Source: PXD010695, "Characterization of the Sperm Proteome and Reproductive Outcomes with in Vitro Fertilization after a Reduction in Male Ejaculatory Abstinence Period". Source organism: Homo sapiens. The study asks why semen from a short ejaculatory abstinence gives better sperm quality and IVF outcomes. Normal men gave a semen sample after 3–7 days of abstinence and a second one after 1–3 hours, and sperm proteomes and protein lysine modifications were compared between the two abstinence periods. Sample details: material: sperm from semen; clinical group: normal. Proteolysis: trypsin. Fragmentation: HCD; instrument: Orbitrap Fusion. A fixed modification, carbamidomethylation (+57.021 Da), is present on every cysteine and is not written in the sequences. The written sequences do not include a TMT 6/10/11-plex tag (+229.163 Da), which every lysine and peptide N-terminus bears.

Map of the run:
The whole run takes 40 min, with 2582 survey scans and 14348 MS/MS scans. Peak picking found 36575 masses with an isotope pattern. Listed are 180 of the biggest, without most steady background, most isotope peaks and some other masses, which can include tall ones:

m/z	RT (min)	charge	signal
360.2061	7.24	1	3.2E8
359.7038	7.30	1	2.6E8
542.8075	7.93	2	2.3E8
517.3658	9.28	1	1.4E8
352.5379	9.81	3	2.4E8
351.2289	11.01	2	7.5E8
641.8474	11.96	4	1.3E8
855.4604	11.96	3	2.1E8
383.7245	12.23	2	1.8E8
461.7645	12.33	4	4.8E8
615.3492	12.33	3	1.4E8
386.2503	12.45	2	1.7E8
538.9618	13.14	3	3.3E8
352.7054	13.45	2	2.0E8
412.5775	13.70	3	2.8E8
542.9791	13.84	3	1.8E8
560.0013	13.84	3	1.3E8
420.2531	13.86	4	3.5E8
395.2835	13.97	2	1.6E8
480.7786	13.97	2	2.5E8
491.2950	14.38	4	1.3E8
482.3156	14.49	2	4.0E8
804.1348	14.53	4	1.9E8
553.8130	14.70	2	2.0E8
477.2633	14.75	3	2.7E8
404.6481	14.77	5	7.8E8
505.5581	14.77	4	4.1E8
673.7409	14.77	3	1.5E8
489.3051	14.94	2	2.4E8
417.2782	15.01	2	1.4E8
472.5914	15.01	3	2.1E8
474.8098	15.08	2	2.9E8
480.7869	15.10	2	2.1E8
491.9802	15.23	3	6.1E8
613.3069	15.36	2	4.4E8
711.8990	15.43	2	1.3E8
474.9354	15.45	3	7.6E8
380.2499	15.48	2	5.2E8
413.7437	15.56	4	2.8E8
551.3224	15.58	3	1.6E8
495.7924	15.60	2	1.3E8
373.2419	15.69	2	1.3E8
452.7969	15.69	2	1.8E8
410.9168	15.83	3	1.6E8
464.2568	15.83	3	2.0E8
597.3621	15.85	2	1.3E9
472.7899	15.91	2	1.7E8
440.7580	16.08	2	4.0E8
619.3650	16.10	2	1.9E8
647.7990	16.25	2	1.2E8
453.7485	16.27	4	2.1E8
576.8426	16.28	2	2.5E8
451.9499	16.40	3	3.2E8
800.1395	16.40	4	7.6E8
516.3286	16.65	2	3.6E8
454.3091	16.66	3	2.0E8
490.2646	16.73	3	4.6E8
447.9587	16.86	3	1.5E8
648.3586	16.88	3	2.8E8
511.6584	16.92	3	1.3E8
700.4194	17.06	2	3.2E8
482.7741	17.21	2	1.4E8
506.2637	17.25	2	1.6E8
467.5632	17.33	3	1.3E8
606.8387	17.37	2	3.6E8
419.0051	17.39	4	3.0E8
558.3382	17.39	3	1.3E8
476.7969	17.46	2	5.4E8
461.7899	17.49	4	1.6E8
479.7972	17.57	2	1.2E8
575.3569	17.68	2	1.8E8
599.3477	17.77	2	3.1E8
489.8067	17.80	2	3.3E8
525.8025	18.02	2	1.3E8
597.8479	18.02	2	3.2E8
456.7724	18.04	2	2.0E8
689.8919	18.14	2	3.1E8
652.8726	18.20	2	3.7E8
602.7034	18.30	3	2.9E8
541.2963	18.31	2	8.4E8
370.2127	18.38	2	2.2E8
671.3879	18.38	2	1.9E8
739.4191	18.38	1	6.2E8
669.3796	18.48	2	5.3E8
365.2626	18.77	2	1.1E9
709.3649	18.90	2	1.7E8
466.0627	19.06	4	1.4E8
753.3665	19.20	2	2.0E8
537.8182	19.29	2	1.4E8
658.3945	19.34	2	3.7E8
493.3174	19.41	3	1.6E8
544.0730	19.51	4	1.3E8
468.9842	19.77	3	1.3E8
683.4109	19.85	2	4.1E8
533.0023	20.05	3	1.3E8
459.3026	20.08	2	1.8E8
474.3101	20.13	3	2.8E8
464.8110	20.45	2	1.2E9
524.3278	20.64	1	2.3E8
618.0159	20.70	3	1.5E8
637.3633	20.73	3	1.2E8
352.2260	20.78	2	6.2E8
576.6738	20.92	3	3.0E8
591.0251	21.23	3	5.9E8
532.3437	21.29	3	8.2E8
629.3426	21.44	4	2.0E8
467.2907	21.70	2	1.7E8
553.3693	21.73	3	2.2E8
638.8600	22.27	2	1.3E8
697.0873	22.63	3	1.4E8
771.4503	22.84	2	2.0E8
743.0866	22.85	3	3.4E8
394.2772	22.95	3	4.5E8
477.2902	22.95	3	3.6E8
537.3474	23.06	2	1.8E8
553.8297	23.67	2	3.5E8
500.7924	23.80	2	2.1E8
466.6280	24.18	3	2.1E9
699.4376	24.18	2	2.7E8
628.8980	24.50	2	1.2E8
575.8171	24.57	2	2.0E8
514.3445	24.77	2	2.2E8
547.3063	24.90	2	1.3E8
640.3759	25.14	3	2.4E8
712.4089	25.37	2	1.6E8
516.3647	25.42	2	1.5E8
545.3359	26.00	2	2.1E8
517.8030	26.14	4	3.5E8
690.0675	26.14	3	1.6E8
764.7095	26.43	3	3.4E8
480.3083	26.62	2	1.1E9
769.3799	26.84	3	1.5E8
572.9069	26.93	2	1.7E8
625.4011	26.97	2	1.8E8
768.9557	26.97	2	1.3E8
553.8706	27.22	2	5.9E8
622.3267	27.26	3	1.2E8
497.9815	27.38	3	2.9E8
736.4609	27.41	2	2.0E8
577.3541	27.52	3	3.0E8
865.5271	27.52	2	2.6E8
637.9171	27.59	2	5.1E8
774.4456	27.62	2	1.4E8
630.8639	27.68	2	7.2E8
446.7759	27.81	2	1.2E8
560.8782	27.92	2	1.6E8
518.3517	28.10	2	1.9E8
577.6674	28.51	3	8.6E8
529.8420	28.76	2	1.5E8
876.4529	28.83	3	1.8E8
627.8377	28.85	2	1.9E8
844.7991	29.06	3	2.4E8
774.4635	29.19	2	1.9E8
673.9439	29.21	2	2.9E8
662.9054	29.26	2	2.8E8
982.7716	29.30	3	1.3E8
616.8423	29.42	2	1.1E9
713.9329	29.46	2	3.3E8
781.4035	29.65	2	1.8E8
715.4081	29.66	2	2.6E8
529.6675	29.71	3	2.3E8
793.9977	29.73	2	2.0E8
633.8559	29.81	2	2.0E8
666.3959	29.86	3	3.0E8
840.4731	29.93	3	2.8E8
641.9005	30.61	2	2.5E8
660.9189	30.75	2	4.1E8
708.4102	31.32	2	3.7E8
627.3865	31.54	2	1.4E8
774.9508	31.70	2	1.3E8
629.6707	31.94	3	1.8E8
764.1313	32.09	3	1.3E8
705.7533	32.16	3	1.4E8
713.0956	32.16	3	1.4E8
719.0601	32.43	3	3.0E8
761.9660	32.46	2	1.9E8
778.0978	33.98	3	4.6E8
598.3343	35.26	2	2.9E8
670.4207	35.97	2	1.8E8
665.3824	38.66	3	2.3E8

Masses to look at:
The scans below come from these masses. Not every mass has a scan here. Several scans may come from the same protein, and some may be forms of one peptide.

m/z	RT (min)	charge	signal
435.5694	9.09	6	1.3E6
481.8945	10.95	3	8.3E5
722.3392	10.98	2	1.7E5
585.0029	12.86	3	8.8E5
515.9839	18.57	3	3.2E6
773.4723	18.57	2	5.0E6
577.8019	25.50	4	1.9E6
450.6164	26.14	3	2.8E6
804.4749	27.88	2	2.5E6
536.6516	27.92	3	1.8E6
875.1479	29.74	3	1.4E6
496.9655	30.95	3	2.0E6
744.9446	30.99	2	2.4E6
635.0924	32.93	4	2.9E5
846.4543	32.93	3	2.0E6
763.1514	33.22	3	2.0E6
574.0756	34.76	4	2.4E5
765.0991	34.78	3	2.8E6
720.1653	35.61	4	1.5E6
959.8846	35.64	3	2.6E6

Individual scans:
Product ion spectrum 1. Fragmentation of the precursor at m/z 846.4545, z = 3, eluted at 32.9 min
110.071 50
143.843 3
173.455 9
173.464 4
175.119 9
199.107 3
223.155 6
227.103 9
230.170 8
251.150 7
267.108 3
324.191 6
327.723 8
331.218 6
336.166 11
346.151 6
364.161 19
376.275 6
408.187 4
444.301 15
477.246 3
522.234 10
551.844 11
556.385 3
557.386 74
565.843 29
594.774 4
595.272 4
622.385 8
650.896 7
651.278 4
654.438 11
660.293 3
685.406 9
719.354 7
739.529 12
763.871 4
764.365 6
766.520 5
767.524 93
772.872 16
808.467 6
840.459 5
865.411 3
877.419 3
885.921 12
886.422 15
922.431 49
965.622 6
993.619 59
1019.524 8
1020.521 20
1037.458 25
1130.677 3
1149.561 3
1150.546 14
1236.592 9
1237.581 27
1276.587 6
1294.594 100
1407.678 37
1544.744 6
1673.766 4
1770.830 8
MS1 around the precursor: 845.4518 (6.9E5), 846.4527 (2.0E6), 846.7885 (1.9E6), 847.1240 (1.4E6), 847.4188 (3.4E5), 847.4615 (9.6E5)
Proposed peptide: TLLPIPEHLGSLDGTLESMER
ID confidence: 99%
Source protein: Dynein axonemal heavy chain 17 (DNAH17, Q9UFH2)
Peak assignments:
110.071 50 Imm-H
143.843 3 unknown
173.455 9 unknown
173.464 4 unknown
175.119 9 y1
199.107 3 internal-PE-CO
223.155 6 internal-HL-CO
227.103 9 internal-PE
230.170 8 cleaved tag
251.150 7 internal-HL
267.108 3 internal-EH
324.191 6 unknown
327.723 8 unknown
331.218 6 b1
336.166 11 unknown
346.151 6 internal-PEH-H2O
364.161 19 internal-PEH
376.275 6 unknown
408.187 4 unknown
444.301 15 b2
477.246 3 internal-IPEH
522.234 10 y4
551.844 11 unknown
556.385 3 unknown
557.386 74 b3
565.843 29 b8++
594.774 4 unknown
595.272 4 unknown
622.385 8 b9++
650.896 7 b10++
651.278 4 y5
654.438 11 b4
660.293 3 unknown
685.406 9 b11-H2O++
719.354 7 unknown
739.529 12 a5
763.871 4 y14-H2O++
764.365 6 y6
766.520 5 unknown
767.524 93 b5
772.872 16 y14++
808.467 6 b13++
840.459 5 p-H2O+++
865.411 3 y7
877.419 3 unknown
885.921 12 y16++
886.422 15 y16++ 13C
922.431 49 y8
965.622 6 a7
993.619 59 b7
1019.524 8 unknown
1020.521 20 unknown
1037.458 25 y9
1130.677 3 b8
1149.561 3 unknown
1150.546 14 y10
1236.592 9 unknown
1237.581 27 y11
1276.587 6 y12-H2O
1294.594 100 y12
1407.678 37 y13
1544.744 6 y14
1673.766 4 unknown
1770.830 8 y16

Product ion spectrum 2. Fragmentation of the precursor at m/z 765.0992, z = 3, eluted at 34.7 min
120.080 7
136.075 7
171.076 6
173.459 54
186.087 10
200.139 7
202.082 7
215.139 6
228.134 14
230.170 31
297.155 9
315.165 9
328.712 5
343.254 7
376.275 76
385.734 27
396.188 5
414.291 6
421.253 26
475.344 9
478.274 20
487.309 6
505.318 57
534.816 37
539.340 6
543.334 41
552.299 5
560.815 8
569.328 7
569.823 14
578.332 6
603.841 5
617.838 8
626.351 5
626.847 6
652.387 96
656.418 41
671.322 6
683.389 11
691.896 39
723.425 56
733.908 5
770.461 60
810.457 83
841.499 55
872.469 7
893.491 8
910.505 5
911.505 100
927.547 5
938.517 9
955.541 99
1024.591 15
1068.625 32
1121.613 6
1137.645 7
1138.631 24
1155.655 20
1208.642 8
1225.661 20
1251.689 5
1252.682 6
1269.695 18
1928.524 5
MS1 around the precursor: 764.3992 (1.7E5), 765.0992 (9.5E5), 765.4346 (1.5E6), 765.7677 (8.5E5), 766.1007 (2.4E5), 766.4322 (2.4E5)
Proposed peptide: IAELNANLSNLTSAFEK
ID confidence: 99%
Source protein: Dynein axonemal heavy chain 17 (DNAH17, Q9UFH2)
Peak assignments:
120.080 7 Imm-F
136.075 7 unknown
171.076 6 unknown
173.459 54 unknown
186.087 10 internal-NA
200.139 7 internal-LN-CO
202.082 7 internal-SN
215.139 6 internal-LT
228.134 14 internal-LN
230.170 31 cleaved tag
297.155 9 internal-NLS-H2O
315.165 9 internal-NLS
328.712 5 unknown
343.254 7 b1
376.275 76 y1
385.734 27 unknown
396.188 5 unknown
414.291 6 b2
421.253 26 unknown
475.344 9 unknown
478.274 20 unknown
487.309 6 y2-H2O
505.318 57 y2
534.816 37 unknown
539.340 6 unknown
543.334 41 b3
552.299 5 unknown
560.815 8 y8-H2O++
569.328 7 unknown
569.823 14 y8++
578.332 6 unknown
603.841 5 unknown
617.838 8 unknown
626.351 5 unknown
626.847 6 unknown
652.387 96 y3
656.418 41 b4
671.322 6 unknown
683.389 11 unknown
691.896 39 unknown
723.425 56 y4
733.908 5 unknown
770.461 60 b5
810.457 83 y5
841.499 55 b6
872.469 7 unknown
893.491 8 y6-H2O
910.505 5 unknown
911.505 100 y6
927.547 5 a7
938.517 9 b7-NH3
955.541 99 b7
1024.591 15 y7
1068.625 32 b8
1121.613 6 y8-NH3
1137.645 7 b9-H2O
1138.631 24 y8
1155.655 20 b9
1208.642 8 y9-NH3
1225.661 20 y9
1251.689 5 b10-H2O
1252.682 6 b10-NH3
1269.695 18 b10
1928.524 5 unknown

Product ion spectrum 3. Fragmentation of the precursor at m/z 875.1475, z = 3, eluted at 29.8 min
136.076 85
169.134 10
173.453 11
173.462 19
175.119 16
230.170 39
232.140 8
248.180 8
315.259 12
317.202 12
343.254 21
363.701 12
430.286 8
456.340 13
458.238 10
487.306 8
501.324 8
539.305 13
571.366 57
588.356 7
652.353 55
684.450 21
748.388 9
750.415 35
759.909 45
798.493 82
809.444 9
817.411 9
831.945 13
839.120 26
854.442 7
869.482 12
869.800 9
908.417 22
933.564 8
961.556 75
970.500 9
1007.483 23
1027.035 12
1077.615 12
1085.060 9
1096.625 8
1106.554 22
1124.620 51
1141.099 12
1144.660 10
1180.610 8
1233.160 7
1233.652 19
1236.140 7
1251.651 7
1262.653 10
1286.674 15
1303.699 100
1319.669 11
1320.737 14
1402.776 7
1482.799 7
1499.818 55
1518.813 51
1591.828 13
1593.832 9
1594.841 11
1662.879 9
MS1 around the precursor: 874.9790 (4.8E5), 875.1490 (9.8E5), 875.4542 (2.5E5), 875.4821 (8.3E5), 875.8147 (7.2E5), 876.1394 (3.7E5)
Proposed peptide: IIDINYYPVPEACLSNKR
ID confidence: 99%
Source protein: Ribonucleoside-diphosphate reductase large subunit (RRM1, P23921)
Peak assignments:
136.076 85 Imm-Y
169.134 10 unknown
173.453 11 unknown
173.462 19 unknown
175.119 16 y1
230.170 39 cleaved tag
232.140 8 unknown
248.180 8 unknown
315.259 12 a1
317.202 12 unknown
343.254 21 b1
363.701 12 unknown
430.286 8 unknown
456.340 13 b2
458.238 10 unknown
487.306 8 unknown
501.324 8 unknown
539.305 13 y7++
571.366 57 b3
588.356 7 unknown
652.353 55 y9++
684.450 21 b4
748.388 9 unknown
750.415 35 y11++
759.909 45 unknown
798.493 82 b5
809.444 9 unknown
817.411 9 unknown
831.945 13 y12++
839.120 26 unknown
854.442 7 unknown
869.482 12 p-NH3+++
869.800 9 unknown
908.417 22 unknown
933.564 8 a6
961.556 75 b6
970.500 9 y14++
1007.483 23 unknown
1027.035 12 y15++
1077.615 12 unknown
1085.060 9 unknown
1096.625 8 a7
1106.554 22 unknown
1124.620 51 b7
1141.099 12 y17++
1144.660 10 unknown
1180.610 8 unknown
1233.160 7 unknown
1233.652 19 unknown
1236.140 7 unknown
1251.651 7 unknown
1262.653 10 unknown
1286.674 15 y9-NH3
1303.699 100 y9
1319.669 11 unknown
1320.737 14 b9
1402.776 7 y10
1482.799 7 y11-NH3
1499.818 55 y11
1518.813 51 unknown
1591.828 13 unknown
1593.832 9 unknown
1594.841 11 unknown
1662.879 9 y12
Likely co-fragmented peptide: SLGPQLYGVFPEGR (2+), giving 232.14 is y2; 430.29 is b2; 458.24 is y4; 487.31 is b3; 1144.66 is b9; 1262.65 is y11; 1319.67 is y12

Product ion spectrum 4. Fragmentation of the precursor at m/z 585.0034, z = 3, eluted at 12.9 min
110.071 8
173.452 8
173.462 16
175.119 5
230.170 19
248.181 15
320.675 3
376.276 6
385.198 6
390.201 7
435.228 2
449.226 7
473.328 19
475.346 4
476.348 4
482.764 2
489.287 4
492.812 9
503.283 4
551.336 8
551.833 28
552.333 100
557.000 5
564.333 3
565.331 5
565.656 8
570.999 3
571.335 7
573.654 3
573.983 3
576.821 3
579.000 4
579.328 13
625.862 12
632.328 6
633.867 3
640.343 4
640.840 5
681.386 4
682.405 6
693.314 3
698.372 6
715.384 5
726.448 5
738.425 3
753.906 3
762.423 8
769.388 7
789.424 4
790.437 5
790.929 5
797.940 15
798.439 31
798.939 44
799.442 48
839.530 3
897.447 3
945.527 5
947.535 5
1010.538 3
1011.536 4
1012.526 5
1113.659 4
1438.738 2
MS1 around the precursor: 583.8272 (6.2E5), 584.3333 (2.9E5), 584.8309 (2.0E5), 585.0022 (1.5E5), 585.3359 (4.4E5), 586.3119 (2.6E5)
Proposed peptide: CIHEQLNRPK
ID confidence: 99%
Source protein: Dynein axonemal heavy chain 17 (DNAH17, Q9UFH2)
Peak assignments:
110.071 8 Imm-H
173.452 8 unknown
173.462 16 unknown
175.119 5 unknown
230.170 19 cleaved tag
248.181 15 unknown
320.675 3 b3++
376.276 6 y1
385.198 6 b4++
390.201 7 b1
435.228 2 unknown
449.226 7 b5++
473.328 19 y2
475.346 4 unknown
476.348 4 unknown
482.764 2 unknown
489.287 4 unknown
492.812 9 y6++
503.283 4 b2
551.336 8 unknown
551.833 28 unknown
552.333 100 unknown
557.000 5 unknown
564.333 3 unknown
565.331 5 unknown
565.656 8 unknown
570.999 3 unknown
571.335 7 unknown
573.654 3 unknown
573.983 3 unknown
576.821 3 unknown
579.000 4 p-H2O+++
579.328 13 p-NH3+++
625.862 12 y8++
632.328 6 b8-NH3++
633.867 3 unknown
640.343 4 b3
640.840 5 b8++
681.386 4 unknown
682.405 6 y9++
693.314 3 unknown
698.372 6 unknown
715.384 5 unknown
726.448 5 y4-NH3
738.425 3 unknown
753.906 3 unknown
762.423 8 unknown
769.388 7 b4
789.424 4 unknown
790.437 5 unknown
790.929 5 unknown
797.940 15 unknown
798.439 31 unknown
798.939 44 unknown
799.442 48 unknown
839.530 3 y5-NH3
897.447 3 b5
945.527 5 unknown
947.535 5 unknown
1010.538 3 b6
1011.536 4 b6 13C
1012.526 5 unknown
1113.659 4 y7
1438.738 2 unknown

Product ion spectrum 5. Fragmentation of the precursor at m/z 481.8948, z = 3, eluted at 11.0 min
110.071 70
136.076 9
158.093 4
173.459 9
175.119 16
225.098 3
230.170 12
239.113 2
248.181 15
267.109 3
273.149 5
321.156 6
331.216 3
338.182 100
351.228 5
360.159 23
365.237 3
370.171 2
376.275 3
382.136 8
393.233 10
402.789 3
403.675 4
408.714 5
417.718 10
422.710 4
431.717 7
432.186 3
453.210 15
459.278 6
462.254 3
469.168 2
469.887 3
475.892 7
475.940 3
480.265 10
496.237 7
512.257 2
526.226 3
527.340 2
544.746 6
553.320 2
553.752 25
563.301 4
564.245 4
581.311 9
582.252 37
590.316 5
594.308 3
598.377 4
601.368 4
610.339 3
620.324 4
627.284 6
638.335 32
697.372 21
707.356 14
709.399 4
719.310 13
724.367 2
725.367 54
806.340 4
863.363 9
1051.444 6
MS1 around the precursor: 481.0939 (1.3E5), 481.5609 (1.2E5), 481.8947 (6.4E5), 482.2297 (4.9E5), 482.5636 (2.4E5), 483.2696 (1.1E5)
Proposed peptide: YSTGSHEDYR
ID confidence: 99%
Source protein: Dynein axonemal heavy chain 17 (DNAH17, Q9UFH2)
Peak assignments:
110.071 70 Imm-H
136.076 9 Imm-Y
158.093 4 y1-NH3
173.459 9 unknown
175.119 16 y1
225.098 3 internal-SH
230.170 12 cleaved tag
239.113 2 internal-HE-CO
248.181 15 unknown
267.109 3 internal-HE
273.149 5 unknown
321.156 6 y2-NH3
331.216 3 unknown
338.182 100 y2
351.228 5 unknown
360.159 23 y5++
365.237 3 a1
370.171 2 unknown
376.275 3 unknown
382.136 8 internal-HED
393.233 10 b1
402.789 3 unknown
403.675 4 y6++
408.714 5 unknown
417.718 10 unknown
422.710 4 b6-H2O++
431.717 7 b6++
432.186 3 y7++
453.210 15 y3
459.278 6 unknown
462.254 3 b2-H2O
469.168 2 internal-SHED
469.887 3 unknown
475.892 7 p-H2O+++
475.940 3 unknown
480.265 10 b2
496.237 7 b7++
512.257 2 unknown
526.226 3 y9++
527.340 2 unknown
544.746 6 b8-H2O++
553.320 2 a3
553.752 25 b8++
563.301 4 b3-H2O
564.245 4 y4-H2O
581.311 9 b3
582.252 37 y4
590.316 5 unknown
594.308 3 unknown
598.377 4 unknown
601.368 4 unknown
610.339 3 a4
620.324 4 b4-H2O
627.284 6 unknown
638.335 32 b4
697.372 21 a5
707.356 14 b5-H2O
709.399 4 unknown
719.310 13 y5
724.367 2 unknown
725.367 54 b5
806.340 4 y6
863.363 9 y7
1051.444 6 y9

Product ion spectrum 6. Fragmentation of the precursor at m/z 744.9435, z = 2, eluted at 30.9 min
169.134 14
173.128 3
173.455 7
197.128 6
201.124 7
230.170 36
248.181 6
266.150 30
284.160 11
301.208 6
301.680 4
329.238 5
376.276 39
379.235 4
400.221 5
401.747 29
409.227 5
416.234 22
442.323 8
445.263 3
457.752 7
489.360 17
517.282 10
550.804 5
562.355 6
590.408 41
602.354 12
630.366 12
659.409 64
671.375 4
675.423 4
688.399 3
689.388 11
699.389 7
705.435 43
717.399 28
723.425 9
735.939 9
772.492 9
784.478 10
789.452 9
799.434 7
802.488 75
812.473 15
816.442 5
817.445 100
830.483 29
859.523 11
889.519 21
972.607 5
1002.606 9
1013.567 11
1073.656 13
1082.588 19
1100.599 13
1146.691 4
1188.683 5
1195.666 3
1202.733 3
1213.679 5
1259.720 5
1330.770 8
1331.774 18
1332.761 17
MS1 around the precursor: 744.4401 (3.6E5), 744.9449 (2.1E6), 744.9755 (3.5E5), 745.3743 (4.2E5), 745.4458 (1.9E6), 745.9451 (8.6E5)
Proposed peptide: ADTLSLPWK
ID confidence: 99%
Source protein: Dynein axonemal heavy chain 17 (DNAH17, Q9UFH2)
Peak assignments:
169.134 14 unknown
173.128 3 unknown
173.455 7 unknown
197.128 6 unknown
201.124 7 unknown
230.170 36 cleaved tag
248.181 6 unknown
266.150 30 unknown
284.160 11 unknown
301.208 6 b1
301.680 4 unknown
329.238 5 unknown
376.276 39 y1
379.235 4 unknown
400.221 5 unknown
401.747 29 unknown
409.227 5 unknown
416.234 22 b2
442.323 8 unknown
445.263 3 unknown
457.752 7 unknown
489.360 17 unknown
517.282 10 b3
550.804 5 unknown
562.355 6 y2
590.408 41 unknown
602.354 12 unknown
630.366 12 b4
659.409 64 y3
671.375 4 unknown
675.423 4 unknown
688.399 3 unknown
689.388 11 unknown
699.389 7 b5-H2O
705.435 43 unknown
717.399 28 b5
723.425 9 unknown
735.939 9 p-H2O++
772.492 9 y4
784.478 10 unknown
789.452 9 unknown
799.434 7 unknown
802.488 75 a6
812.473 15 b6-H2O
816.442 5 unknown
817.445 100 unknown
830.483 29 b6
859.523 11 y5
889.519 21 unknown
972.607 5 y6
1002.606 9 unknown
1013.567 11 unknown
1073.656 13 y7
1082.588 19 unknown
1100.599 13 unknown
1146.691 4 unknown
1188.683 5 y8
1195.666 3 unknown
1202.733 3 unknown
1213.679 5 unknown
1259.720 5 unknown
1330.770 8 unknown
1331.774 18 unknown
1332.761 17 unknown

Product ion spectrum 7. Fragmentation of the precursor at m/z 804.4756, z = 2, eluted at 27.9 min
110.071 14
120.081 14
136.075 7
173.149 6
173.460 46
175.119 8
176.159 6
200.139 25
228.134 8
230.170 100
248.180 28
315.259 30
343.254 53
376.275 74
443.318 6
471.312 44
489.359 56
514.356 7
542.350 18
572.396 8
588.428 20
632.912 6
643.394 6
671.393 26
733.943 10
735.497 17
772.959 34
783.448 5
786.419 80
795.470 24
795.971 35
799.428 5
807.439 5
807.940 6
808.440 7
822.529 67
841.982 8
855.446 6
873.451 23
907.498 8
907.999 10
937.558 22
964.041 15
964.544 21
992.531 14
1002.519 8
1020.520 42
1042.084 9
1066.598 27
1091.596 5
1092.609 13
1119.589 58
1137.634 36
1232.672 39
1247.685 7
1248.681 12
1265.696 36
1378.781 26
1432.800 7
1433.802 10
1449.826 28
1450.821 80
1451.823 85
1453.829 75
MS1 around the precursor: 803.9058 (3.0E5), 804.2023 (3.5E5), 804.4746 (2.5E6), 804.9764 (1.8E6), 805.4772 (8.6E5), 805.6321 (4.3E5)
Proposed peptide: LQAEDSFVLK
ID confidence: 99%
Source protein: Dynein axonemal heavy chain 17 (DNAH17, Q9UFH2)
Peak assignments:
110.071 14 unknown
120.081 14 Imm-F
136.075 7 unknown
173.149 6 unknown
173.460 46 unknown
175.119 8 unknown
176.159 6 unknown
200.139 25 unknown
228.134 8 unknown
230.170 100 cleaved tag
248.180 28 unknown
315.259 30 a1
343.254 53 b1
376.275 74 y1
443.318 6 a2
471.312 44 b2
489.359 56 y2
514.356 7 a3
542.350 18 b3
572.396 8 unknown
588.428 20 y3
632.912 6 unknown
643.394 6 a4
671.393 26 b4
733.943 10 unknown
735.497 17 y4
772.959 34 unknown
783.448 5 unknown
786.419 80 b5
795.470 24 p-H2O++
795.971 35 p-H2O++ 13C
799.428 5 unknown
807.439 5 unknown
807.940 6 unknown
808.440 7 unknown
822.529 67 y5
841.982 8 unknown
855.446 6 b6-H2O
873.451 23 b6
907.498 8 unknown
907.999 10 unknown
937.558 22 y6
964.041 15 unknown
964.544 21 unknown
992.531 14 a7
1002.519 8 unknown
1020.520 42 b7
1042.084 9 unknown
1066.598 27 y7
1091.596 5 a8
1092.609 13 unknown
1119.589 58 b8
1137.634 36 y8
1232.672 39 b9
1247.685 7 y9-H2O
1248.681 12 unknown
1265.696 36 y9
1378.781 26 unknown
1432.800 7 unknown
1433.802 10 unknown
1449.826 28 unknown
1450.821 80 unknown
1451.823 85 unknown
1453.829 75 unknown

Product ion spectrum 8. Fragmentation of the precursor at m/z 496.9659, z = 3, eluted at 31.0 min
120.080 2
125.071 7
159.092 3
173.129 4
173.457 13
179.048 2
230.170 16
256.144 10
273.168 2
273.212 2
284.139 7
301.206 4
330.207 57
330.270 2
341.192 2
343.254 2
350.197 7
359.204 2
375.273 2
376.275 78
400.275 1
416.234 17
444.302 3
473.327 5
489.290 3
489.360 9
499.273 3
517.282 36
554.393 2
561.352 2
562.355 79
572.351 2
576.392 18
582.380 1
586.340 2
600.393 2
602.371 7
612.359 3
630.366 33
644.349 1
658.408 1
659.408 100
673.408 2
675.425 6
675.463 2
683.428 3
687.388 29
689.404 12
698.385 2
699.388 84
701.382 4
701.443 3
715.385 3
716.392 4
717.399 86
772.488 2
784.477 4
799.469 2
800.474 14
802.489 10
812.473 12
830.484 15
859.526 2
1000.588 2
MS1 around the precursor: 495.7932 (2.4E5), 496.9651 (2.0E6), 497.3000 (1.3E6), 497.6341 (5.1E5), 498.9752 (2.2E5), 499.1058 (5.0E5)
The same neutral mass as scan 6, in a different charge state and at about the same time. Recurring here: scan 6's b4, b5, b6, y1, y2, y3, y4 and y5.
Proposed peptide: ADTLSLPWK
ID confidence: 99%
Source protein: Dynein axonemal heavy chain 17 (DNAH17, Q9UFH2)
Peak assignments:
120.080 2 unknown
125.071 7 unknown
159.092 3 Imm-W
173.129 4 unknown
173.457 13 unknown
179.048 2 unknown
230.170 16 cleaved tag
256.144 10 internal-PW-CO
273.168 2 y2-NH3++
273.212 2 a1
284.139 7 internal-PW
301.206 4 b1
330.207 57 y3++
330.270 2 unknown
341.192 2 unknown
343.254 2 unknown
350.197 7 unknown
359.204 2 unknown
375.273 2 unknown
376.275 78 y1
400.275 1 unknown
416.234 17 b2
444.302 3 unknown
473.327 5 unknown
489.290 3 a3
489.360 9 unknown
499.273 3 b3-H2O
517.282 36 b3
554.393 2 unknown
561.352 2 unknown
562.355 79 y2
572.351 2 unknown
576.392 18 unknown
582.380 1 unknown
586.340 2 unknown
600.393 2 unknown
602.371 7 a4
612.359 3 b4-H2O
630.366 33 b4
644.349 1 unknown
658.408 1 unknown
659.408 100 y3
673.408 2 unknown
675.425 6 unknown
675.463 2 unknown
683.428 3 unknown
687.388 29 unknown
689.404 12 a5
698.385 2 unknown
699.388 84 b5-H2O
701.382 4 unknown
701.443 3 unknown
715.385 3 unknown
716.392 4 unknown
717.399 86 b5
772.488 2 y4
784.477 4 unknown
799.469 2 unknown
800.474 14 unknown
802.489 10 a6
812.473 12 b6-H2O
830.484 15 b6
859.526 2 y5
1000.588 2 unknown
Likely co-fragmented peptide: LGLSTLGELK (3+), giving 400.28 is b2; 489.36 is y2; 600.39 is b4; 675.43 is y4; 701.44 is b5; 1000.59 is b8

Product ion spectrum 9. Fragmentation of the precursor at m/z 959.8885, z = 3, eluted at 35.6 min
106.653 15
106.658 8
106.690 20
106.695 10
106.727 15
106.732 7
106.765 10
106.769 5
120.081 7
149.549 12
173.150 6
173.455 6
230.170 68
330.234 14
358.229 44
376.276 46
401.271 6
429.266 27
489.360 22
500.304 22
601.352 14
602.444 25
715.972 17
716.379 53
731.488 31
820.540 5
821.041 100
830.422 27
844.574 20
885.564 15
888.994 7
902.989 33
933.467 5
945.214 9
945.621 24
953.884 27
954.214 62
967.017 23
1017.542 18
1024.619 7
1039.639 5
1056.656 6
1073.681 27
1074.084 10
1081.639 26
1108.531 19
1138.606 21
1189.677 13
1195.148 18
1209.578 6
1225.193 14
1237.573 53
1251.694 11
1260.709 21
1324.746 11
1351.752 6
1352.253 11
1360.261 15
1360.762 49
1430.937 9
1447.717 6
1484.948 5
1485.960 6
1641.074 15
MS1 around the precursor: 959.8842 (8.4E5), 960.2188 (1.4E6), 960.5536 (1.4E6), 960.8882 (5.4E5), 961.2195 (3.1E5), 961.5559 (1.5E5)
Proposed peptide: QAATDNMFEPLKQTIELLK
ID confidence: 99%
Source protein: Dynein axonemal heavy chain 17 (DNAH17, Q9UFH2)
Peak assignments:
106.653 15 unknown
106.658 8 unknown
106.690 20 unknown
106.695 10 unknown
106.727 15 unknown
106.732 7 unknown
106.765 10 unknown
106.769 5 unknown
120.081 7 Imm-F
149.549 12 unknown
173.150 6 unknown
173.455 6 unknown
230.170 68 cleaved tag
330.234 14 a1
358.229 44 b1
376.276 46 y1
401.271 6 a2
429.266 27 b2
489.360 22 y2
500.304 22 b3
601.352 14 b4
602.444 25 y3
715.972 17 y8++
716.379 53 b5
731.488 31 y4
820.540 5 unknown
821.041 100 y10++
830.422 27 b6
844.574 20 y5
885.564 15 y11++
888.994 7 unknown
902.989 33 b12++
933.467 5 unknown
945.214 9 unknown
945.621 24 y6
953.884 27 p-H2O+++
954.214 62 p-NH3+++
967.017 23 b13++
1017.542 18 b14++
1024.619 7 y13++
1039.639 5 unknown
1056.656 6 y7-NH3
1073.681 27 y7
1074.084 10 b15++
1081.639 26 y14++
1108.531 19 b8
1138.606 21 b16++
1189.677 13 y16++
1195.148 18 b17++
1209.578 6 a9
1225.193 14 y17++
1237.573 53 b9
1251.694 11 b18++
1260.709 21 y18++
1324.746 11 unknown
1351.752 6 unknown
1352.253 11 unknown
1360.261 15 unknown
1360.762 49 unknown
1430.937 9 y8
1447.717 6 b11
1484.948 5 unknown
1485.960 6 unknown
1641.074 15 y10

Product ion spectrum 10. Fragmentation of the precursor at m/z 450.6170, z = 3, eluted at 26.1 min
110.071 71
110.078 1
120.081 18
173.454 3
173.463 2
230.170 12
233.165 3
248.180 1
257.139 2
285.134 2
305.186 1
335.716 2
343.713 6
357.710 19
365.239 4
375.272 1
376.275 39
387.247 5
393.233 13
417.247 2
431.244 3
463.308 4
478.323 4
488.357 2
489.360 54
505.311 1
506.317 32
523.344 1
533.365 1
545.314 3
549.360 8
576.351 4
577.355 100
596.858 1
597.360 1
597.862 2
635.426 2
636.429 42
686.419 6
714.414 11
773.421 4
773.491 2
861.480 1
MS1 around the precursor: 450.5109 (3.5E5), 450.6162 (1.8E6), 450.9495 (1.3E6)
Proposed peptide: YLAHFLK
ID confidence: 99%
Source protein: Dynein axonemal heavy chain 17 (DNAH17, Q9UFH2)
Peak assignments:
110.071 71 Imm-H
110.078 1 unknown
120.081 18 Imm-F
173.454 3 unknown
173.463 2 unknown
230.170 12 cleaved tag
233.165 3 unknown
248.180 1 unknown
257.139 2 internal-HF-CO
285.134 2 internal-HF
305.186 1 unknown
335.716 2 unknown
343.713 6 unknown
357.710 19 b4++
365.239 4 a1
375.272 1 unknown
376.275 39 y1
387.247 5 y4++
393.233 13 b1
417.247 2 unknown
431.244 3 b5++
463.308 4 unknown
478.323 4 a2
488.357 2 unknown
489.360 54 y2
505.311 1 unknown
506.317 32 b2
523.344 1 unknown
533.365 1 unknown
545.314 3 unknown
549.360 8 a3
576.351 4 unknown
577.355 100 b3
596.858 1 unknown
597.360 1 unknown
597.862 2 unknown
635.426 2 unknown
636.429 42 y3
686.419 6 a4
714.414 11 b4
773.421 4 unknown
773.491 2 y4
861.480 1 b5

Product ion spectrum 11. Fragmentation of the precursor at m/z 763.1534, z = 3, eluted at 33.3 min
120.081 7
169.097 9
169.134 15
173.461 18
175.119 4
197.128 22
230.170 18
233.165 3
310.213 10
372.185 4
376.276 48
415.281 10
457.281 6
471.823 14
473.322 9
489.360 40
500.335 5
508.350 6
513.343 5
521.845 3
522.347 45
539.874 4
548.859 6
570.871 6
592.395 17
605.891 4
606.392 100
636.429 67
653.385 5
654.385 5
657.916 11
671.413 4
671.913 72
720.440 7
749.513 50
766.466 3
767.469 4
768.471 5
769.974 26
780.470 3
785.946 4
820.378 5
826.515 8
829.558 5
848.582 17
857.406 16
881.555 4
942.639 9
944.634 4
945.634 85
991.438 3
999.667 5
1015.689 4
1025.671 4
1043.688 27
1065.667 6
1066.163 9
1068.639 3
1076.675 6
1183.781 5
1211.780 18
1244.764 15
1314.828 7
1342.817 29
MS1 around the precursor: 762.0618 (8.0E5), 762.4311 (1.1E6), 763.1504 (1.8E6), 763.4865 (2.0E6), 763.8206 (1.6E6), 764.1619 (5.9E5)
Proposed peptide: LKELTPAMPVIFIK
ID confidence: 99%
Source protein: Dynein axonemal heavy chain 17 (DNAH17, Q9UFH2)
Peak assignments:
120.081 7 Imm-F
169.097 9 internal-PA
169.134 15 internal-PV-CO
173.461 18 unknown
175.119 4 unknown
197.128 22 internal-PV
230.170 18 cleaved tag
233.165 3 unknown
310.213 10 internal-PVI
372.185 4 unknown
376.276 48 y1
415.281 10 b3++
457.281 6 internal-PVIF
471.823 14 b4++
473.322 9 y6++
489.360 40 y2
500.335 5 unknown
508.350 6 unknown
513.343 5 b5-H2O++
521.845 3 unknown
522.347 45 b5++
539.874 4 unknown
548.859 6 unknown
570.871 6 b6++
592.395 17 unknown
605.891 4 unknown
606.392 100 b7++
636.429 67 y3
653.385 5 unknown
654.385 5 unknown
657.916 11 unknown
671.413 4 unknown
671.913 72 b8++
720.440 7 b9++
749.513 50 y4
766.466 3 unknown
767.469 4 unknown
768.471 5 unknown
769.974 26 b10++
780.470 3 unknown
785.946 4 unknown
820.378 5 unknown
826.515 8 b11++
829.558 5 b3
848.582 17 y5
857.406 16 unknown
881.555 4 unknown
942.639 9 b4
944.634 4 unknown
945.634 85 y6
991.438 3 unknown
999.667 5 unknown
1015.689 4 a5
1025.671 4 b5-H2O
1043.688 27 b5
1065.667 6 unknown
1066.163 9 unknown
1068.639 3 unknown
1076.675 6 y7
1183.781 5 a7
1211.780 18 b7
1244.764 15 y9
1314.828 7 a8
1342.817 29 b8

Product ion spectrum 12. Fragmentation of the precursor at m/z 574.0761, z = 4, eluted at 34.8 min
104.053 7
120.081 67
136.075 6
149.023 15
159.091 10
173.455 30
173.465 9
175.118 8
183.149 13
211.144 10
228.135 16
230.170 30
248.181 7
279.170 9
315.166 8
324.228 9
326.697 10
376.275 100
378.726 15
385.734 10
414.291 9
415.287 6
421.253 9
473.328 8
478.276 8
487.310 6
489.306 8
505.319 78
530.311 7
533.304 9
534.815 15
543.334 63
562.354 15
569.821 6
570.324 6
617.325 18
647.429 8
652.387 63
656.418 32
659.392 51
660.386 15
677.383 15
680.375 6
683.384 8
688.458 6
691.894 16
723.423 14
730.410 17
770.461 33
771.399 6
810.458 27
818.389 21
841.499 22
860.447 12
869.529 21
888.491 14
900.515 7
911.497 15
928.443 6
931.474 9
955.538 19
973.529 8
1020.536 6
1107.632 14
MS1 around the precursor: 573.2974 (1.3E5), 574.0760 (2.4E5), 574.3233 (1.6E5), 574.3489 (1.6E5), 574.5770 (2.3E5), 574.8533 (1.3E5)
Same neutral mass as scan 2, in a different charge state and at about the same time. The peaks in common include scan 2's b7, y1, y2, y3, y4, y5, y6 and y8++.
Proposed peptide: IAELNANLSNLTSAFEK
ID confidence: 99%
Source protein: Dynein axonemal heavy chain 17 (DNAH17, Q9UFH2)
Peak assignments:
104.053 7 unknown
120.081 67 Imm-F
136.075 6 unknown
149.023 15 unknown
159.091 10 unknown
173.455 30 unknown
173.465 9 unknown
175.118 8 unknown
183.149 13 unknown
211.144 10 unknown
228.135 16 internal-LN
230.170 30 cleaved tag
248.181 7 unknown
279.170 9 unknown
315.166 8 internal-NLS
324.228 9 unknown
326.697 10 y3++
376.275 100 y1
378.726 15 unknown
385.734 10 unknown
414.291 9 b2
415.287 6 unknown
421.253 9 unknown
473.328 8 unknown
478.276 8 unknown
487.310 6 y2-H2O
489.306 8 unknown
505.319 78 y2
530.311 7 unknown
533.304 9 unknown
534.815 15 unknown
543.334 63 b3
562.354 15 unknown
569.821 6 y8++
570.324 6 y8++ 13C
617.325 18 unknown
647.429 8 unknown
652.387 63 y3
656.418 32 b4
659.392 51 unknown
660.386 15 unknown
677.383 15 unknown
680.375 6 unknown
683.384 8 unknown
688.458 6 unknown
691.894 16 unknown
723.423 14 y4
730.410 17 unknown
770.461 33 b5
771.399 6 unknown
810.458 27 y5
818.389 21 unknown
841.499 22 b6
860.447 12 unknown
869.529 21 unknown
888.491 14 unknown
900.515 7 unknown
911.497 15 y6
928.443 6 unknown
931.474 9 unknown
955.538 19 b7
973.529 8 unknown
1020.536 6 unknown
1107.632 14 unknown

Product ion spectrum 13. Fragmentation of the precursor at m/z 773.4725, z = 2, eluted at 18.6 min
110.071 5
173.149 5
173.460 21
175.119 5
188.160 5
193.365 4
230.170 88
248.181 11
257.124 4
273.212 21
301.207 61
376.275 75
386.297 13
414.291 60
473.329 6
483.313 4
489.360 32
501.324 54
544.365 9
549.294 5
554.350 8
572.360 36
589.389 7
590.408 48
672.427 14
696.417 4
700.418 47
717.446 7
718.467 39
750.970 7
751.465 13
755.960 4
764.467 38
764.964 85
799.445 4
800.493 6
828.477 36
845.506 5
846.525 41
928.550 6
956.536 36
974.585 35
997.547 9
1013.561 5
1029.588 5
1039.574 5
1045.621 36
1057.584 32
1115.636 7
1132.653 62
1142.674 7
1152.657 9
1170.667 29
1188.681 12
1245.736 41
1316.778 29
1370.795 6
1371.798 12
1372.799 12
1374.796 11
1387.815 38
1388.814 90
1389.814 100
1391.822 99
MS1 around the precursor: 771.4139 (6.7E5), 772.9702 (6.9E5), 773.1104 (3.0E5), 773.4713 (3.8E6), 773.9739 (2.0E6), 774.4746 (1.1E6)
Proposed peptide: ALSAQQQTLK
ID confidence: 99%
Source protein: Spermatogenesis-associated protein 20 (SPATA20, Q8TB22)
Peak assignments:
110.071 5 unknown
173.149 5 unknown
173.460 21 unknown
175.119 5 unknown
188.160 5 unknown
193.365 4 unknown
230.170 88 cleaved tag
248.181 11 unknown
257.124 4 internal-QQ
273.212 21 a1
301.207 61 b1
376.275 75 y1
386.297 13 a2
414.291 60 b2
473.329 6 a3
483.313 4 b3-H2O
489.360 32 y2
501.324 54 b3
544.365 9 a4
549.294 5 unknown
554.350 8 b4-H2O
572.360 36 b4
589.389 7 unknown
590.408 48 y3
672.427 14 a5
696.417 4 unknown
700.418 47 b5
717.446 7 unknown
718.467 39 y4
750.970 7 unknown
751.465 13 unknown
755.960 4 unknown
764.467 38 p-H2O++
764.964 85 p-NH3++
799.445 4 unknown
800.493 6 unknown
828.477 36 b6
845.506 5 unknown
846.525 41 y5
928.550 6 unknown
956.536 36 b7
974.585 35 y6
997.547 9 unknown
1013.561 5 unknown
1029.588 5 a8
1039.574 5 b8-H2O
1045.621 36 y7
1057.584 32 b8
1115.636 7 unknown
1132.653 62 y8
1142.674 7 a9
1152.657 9 b9-H2O
1170.667 29 b9
1188.681 12 unknown
1245.736 41 y9
1316.778 29 unknown
1370.795 6 unknown
1371.798 12 unknown
1372.799 12 unknown
1374.796 11 unknown
1387.815 38 unknown
1388.814 90 unknown
1389.814 100 unknown
1391.822 99 unknown

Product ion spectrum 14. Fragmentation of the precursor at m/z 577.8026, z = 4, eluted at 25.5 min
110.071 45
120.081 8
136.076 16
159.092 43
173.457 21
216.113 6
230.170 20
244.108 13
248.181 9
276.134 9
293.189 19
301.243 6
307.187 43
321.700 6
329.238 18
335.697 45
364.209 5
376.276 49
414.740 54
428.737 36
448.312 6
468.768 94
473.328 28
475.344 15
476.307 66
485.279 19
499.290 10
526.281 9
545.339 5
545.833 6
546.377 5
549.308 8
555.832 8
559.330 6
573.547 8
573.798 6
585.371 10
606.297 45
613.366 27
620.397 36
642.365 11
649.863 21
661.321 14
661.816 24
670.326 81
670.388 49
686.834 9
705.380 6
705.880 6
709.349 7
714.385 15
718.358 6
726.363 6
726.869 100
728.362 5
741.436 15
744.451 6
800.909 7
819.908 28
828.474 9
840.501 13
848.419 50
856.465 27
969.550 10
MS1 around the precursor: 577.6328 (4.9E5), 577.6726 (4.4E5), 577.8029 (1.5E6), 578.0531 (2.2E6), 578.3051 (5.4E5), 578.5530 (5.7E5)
Proposed peptide: VFHGWLQCDCRPFK
ID confidence: 99%
Source protein: Dynein axonemal heavy chain 17 (DNAH17, Q9UFH2)
Peak assignments:
110.071 45 Imm-H
120.081 8 Imm-F
136.076 16 unknown
159.092 43 Imm-W
173.457 21 unknown
216.113 6 internal-GW-CO
230.170 20 cleaved tag
244.108 13 internal-GW
248.181 9 unknown
276.134 9 unknown
293.189 19 unknown
301.243 6 a1
307.187 43 b3++
321.700 6 unknown
329.238 18 b1
335.697 45 b4++
364.209 5 unknown
376.276 49 y1
414.740 54 unknown
428.737 36 b5++
448.312 6 a2
468.768 94 y5++
473.328 28 unknown
475.344 15 unknown
476.307 66 b2
485.279 19 b6++
499.290 10 unknown
526.281 9 y6++
545.339 5 unknown
545.833 6 unknown
546.377 5 unknown
549.308 8 b7++
555.832 8 unknown
559.330 6 unknown
573.547 8 p-NH3++++
573.798 6 p-NH3++++ 13C
585.371 10 a3
606.297 45 y7++
613.366 27 b3
620.397 36 y3
642.365 11 unknown
649.863 21 unknown
661.321 14 y8-H2O++
661.816 24 y8-NH3++
670.326 81 y8++
670.388 49 b4
686.834 9 b9++
705.380 6 unknown
705.880 6 unknown
709.349 7 unknown
714.385 15 unknown
718.358 6 y9-NH3++
726.363 6 unknown
726.869 100 y9++
728.362 5 unknown
741.436 15 unknown
744.451 6 unknown
800.909 7 unknown
819.908 28 y10++
828.474 9 a5
840.501 13 unknown
848.419 50 y11++
856.465 27 b5
969.550 10 b6

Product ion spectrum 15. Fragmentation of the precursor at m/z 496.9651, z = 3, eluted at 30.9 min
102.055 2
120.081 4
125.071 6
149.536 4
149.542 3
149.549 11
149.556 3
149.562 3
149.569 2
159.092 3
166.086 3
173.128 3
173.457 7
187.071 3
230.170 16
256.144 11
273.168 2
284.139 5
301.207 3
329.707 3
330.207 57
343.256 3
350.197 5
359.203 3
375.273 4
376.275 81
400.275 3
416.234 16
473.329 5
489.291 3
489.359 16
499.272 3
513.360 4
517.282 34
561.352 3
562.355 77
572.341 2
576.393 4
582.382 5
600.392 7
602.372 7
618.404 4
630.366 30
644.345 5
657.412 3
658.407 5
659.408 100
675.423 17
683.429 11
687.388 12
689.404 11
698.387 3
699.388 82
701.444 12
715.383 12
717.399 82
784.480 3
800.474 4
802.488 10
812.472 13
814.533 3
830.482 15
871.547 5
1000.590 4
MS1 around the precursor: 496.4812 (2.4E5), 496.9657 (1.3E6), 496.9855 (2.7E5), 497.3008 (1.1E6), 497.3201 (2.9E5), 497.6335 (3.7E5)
Same neutral mass as scan 6, in a different charge state and at about the same time. Recurring here: that scan's b2, b3, b4, b5, b6, y1, y2 and y3.
Proposed peptide: ADTLSLPWK
ID confidence: 99%
Source protein: Dynein axonemal heavy chain 17 (DNAH17, Q9UFH2)
Peak assignments:
102.055 2 unknown
120.081 4 unknown
125.071 6 unknown
149.536 4 unknown
149.542 3 unknown
149.549 11 unknown
149.556 3 unknown
149.562 3 unknown
149.569 2 unknown
159.092 3 Imm-W
166.086 3 unknown
173.128 3 unknown
173.457 7 unknown
187.071 3 unknown
230.170 16 cleaved tag
256.144 11 internal-PW-CO
273.168 2 y2-NH3++
284.139 5 internal-PW
301.207 3 b1
329.707 3 unknown
330.207 57 y3++
343.256 3 unknown
350.197 5 unknown
359.203 3 unknown
375.273 4 unknown
376.275 81 y1
400.275 3 unknown
416.234 16 b2
473.329 5 unknown
489.291 3 a3
489.359 16 unknown
499.272 3 b3-H2O
513.360 4 unknown
517.282 34 b3
561.352 3 unknown
562.355 77 y2
572.341 2 unknown
576.393 4 unknown
582.382 5 unknown
600.392 7 unknown
602.372 7 a4
618.404 4 unknown
630.366 30 b4
644.345 5 unknown
657.412 3 unknown
658.407 5 unknown
659.408 100 y3
675.423 17 unknown
683.429 11 unknown
687.388 12 unknown
689.404 11 a5
698.387 3 unknown
699.388 82 b5-H2O
701.444 12 unknown
715.383 12 unknown
717.399 82 b5
784.480 3 unknown
800.474 4 unknown
802.488 10 a6
812.472 13 b6-H2O
814.533 3 unknown
830.482 15 b6
871.547 5 unknown
1000.590 4 unknown
Likely co-fragmented peptide: LGLSTLGELK (3+), giving 400.28 is b2; 489.36 is y2; 513.36 is b3; 600.39 is b4; 618.40 is y3; 675.42 is y4; 701.44 is b5; 871.55 is b7; 1000.59 is b8

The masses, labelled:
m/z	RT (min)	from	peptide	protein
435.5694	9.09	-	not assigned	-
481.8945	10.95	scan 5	YSTGSHEDYR	DNAH17
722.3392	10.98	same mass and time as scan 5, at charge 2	YSTGSHEDYR	DNAH17
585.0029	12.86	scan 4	CIHEQLNRPK	DNAH17
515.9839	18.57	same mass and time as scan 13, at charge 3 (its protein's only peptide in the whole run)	ALSAQQQTLK	SPATA20 (rests on one peptide)
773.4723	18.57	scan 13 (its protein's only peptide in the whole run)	ALSAQQQTLK	SPATA20 (rests on one peptide)
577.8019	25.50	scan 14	VFHGWLQCDCRPFK	DNAH17
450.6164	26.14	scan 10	YLAHFLK	DNAH17
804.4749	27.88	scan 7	LQAEDSFVLK	DNAH17
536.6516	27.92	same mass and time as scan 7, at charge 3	LQAEDSFVLK	DNAH17
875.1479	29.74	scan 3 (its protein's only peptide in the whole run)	IIDINYYPVPEACLSNKR	RRM1 (rests on one peptide)
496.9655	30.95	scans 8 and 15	ADTLSLPWK	DNAH17
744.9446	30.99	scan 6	ADTLSLPWK	DNAH17
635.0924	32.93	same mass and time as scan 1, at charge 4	TLLPIPEHLGSLDGTLESMER	DNAH17
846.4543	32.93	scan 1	TLLPIPEHLGSLDGTLESMER	DNAH17
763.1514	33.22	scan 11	LKELTPAMPVIFIK	DNAH17
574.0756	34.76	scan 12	IAELNANLSNLTSAFEK	DNAH17
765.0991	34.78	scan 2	IAELNANLSNLTSAFEK	DNAH17
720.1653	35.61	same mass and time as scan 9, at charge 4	QAATDNMFEPLKQTIELLK	DNAH17
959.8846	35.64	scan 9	QAATDNMFEPLKQTIELLK	DNAH17

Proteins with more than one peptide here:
- Scans 1, 2, 4, 5, 6, 7, 8, 9, 10, 11, 12, 14 and 15: 10 peptides of Dynein axonemal heavy chain 17 (DNAH17, Q9UFH2). These scans cover residues 160-180, 240-249, 852-860, 1057-1070, 1136-1154, 1464-1470, 2101-2110, 3286-3302, 3954-3963 and 4396-4409 of its 4462 residues.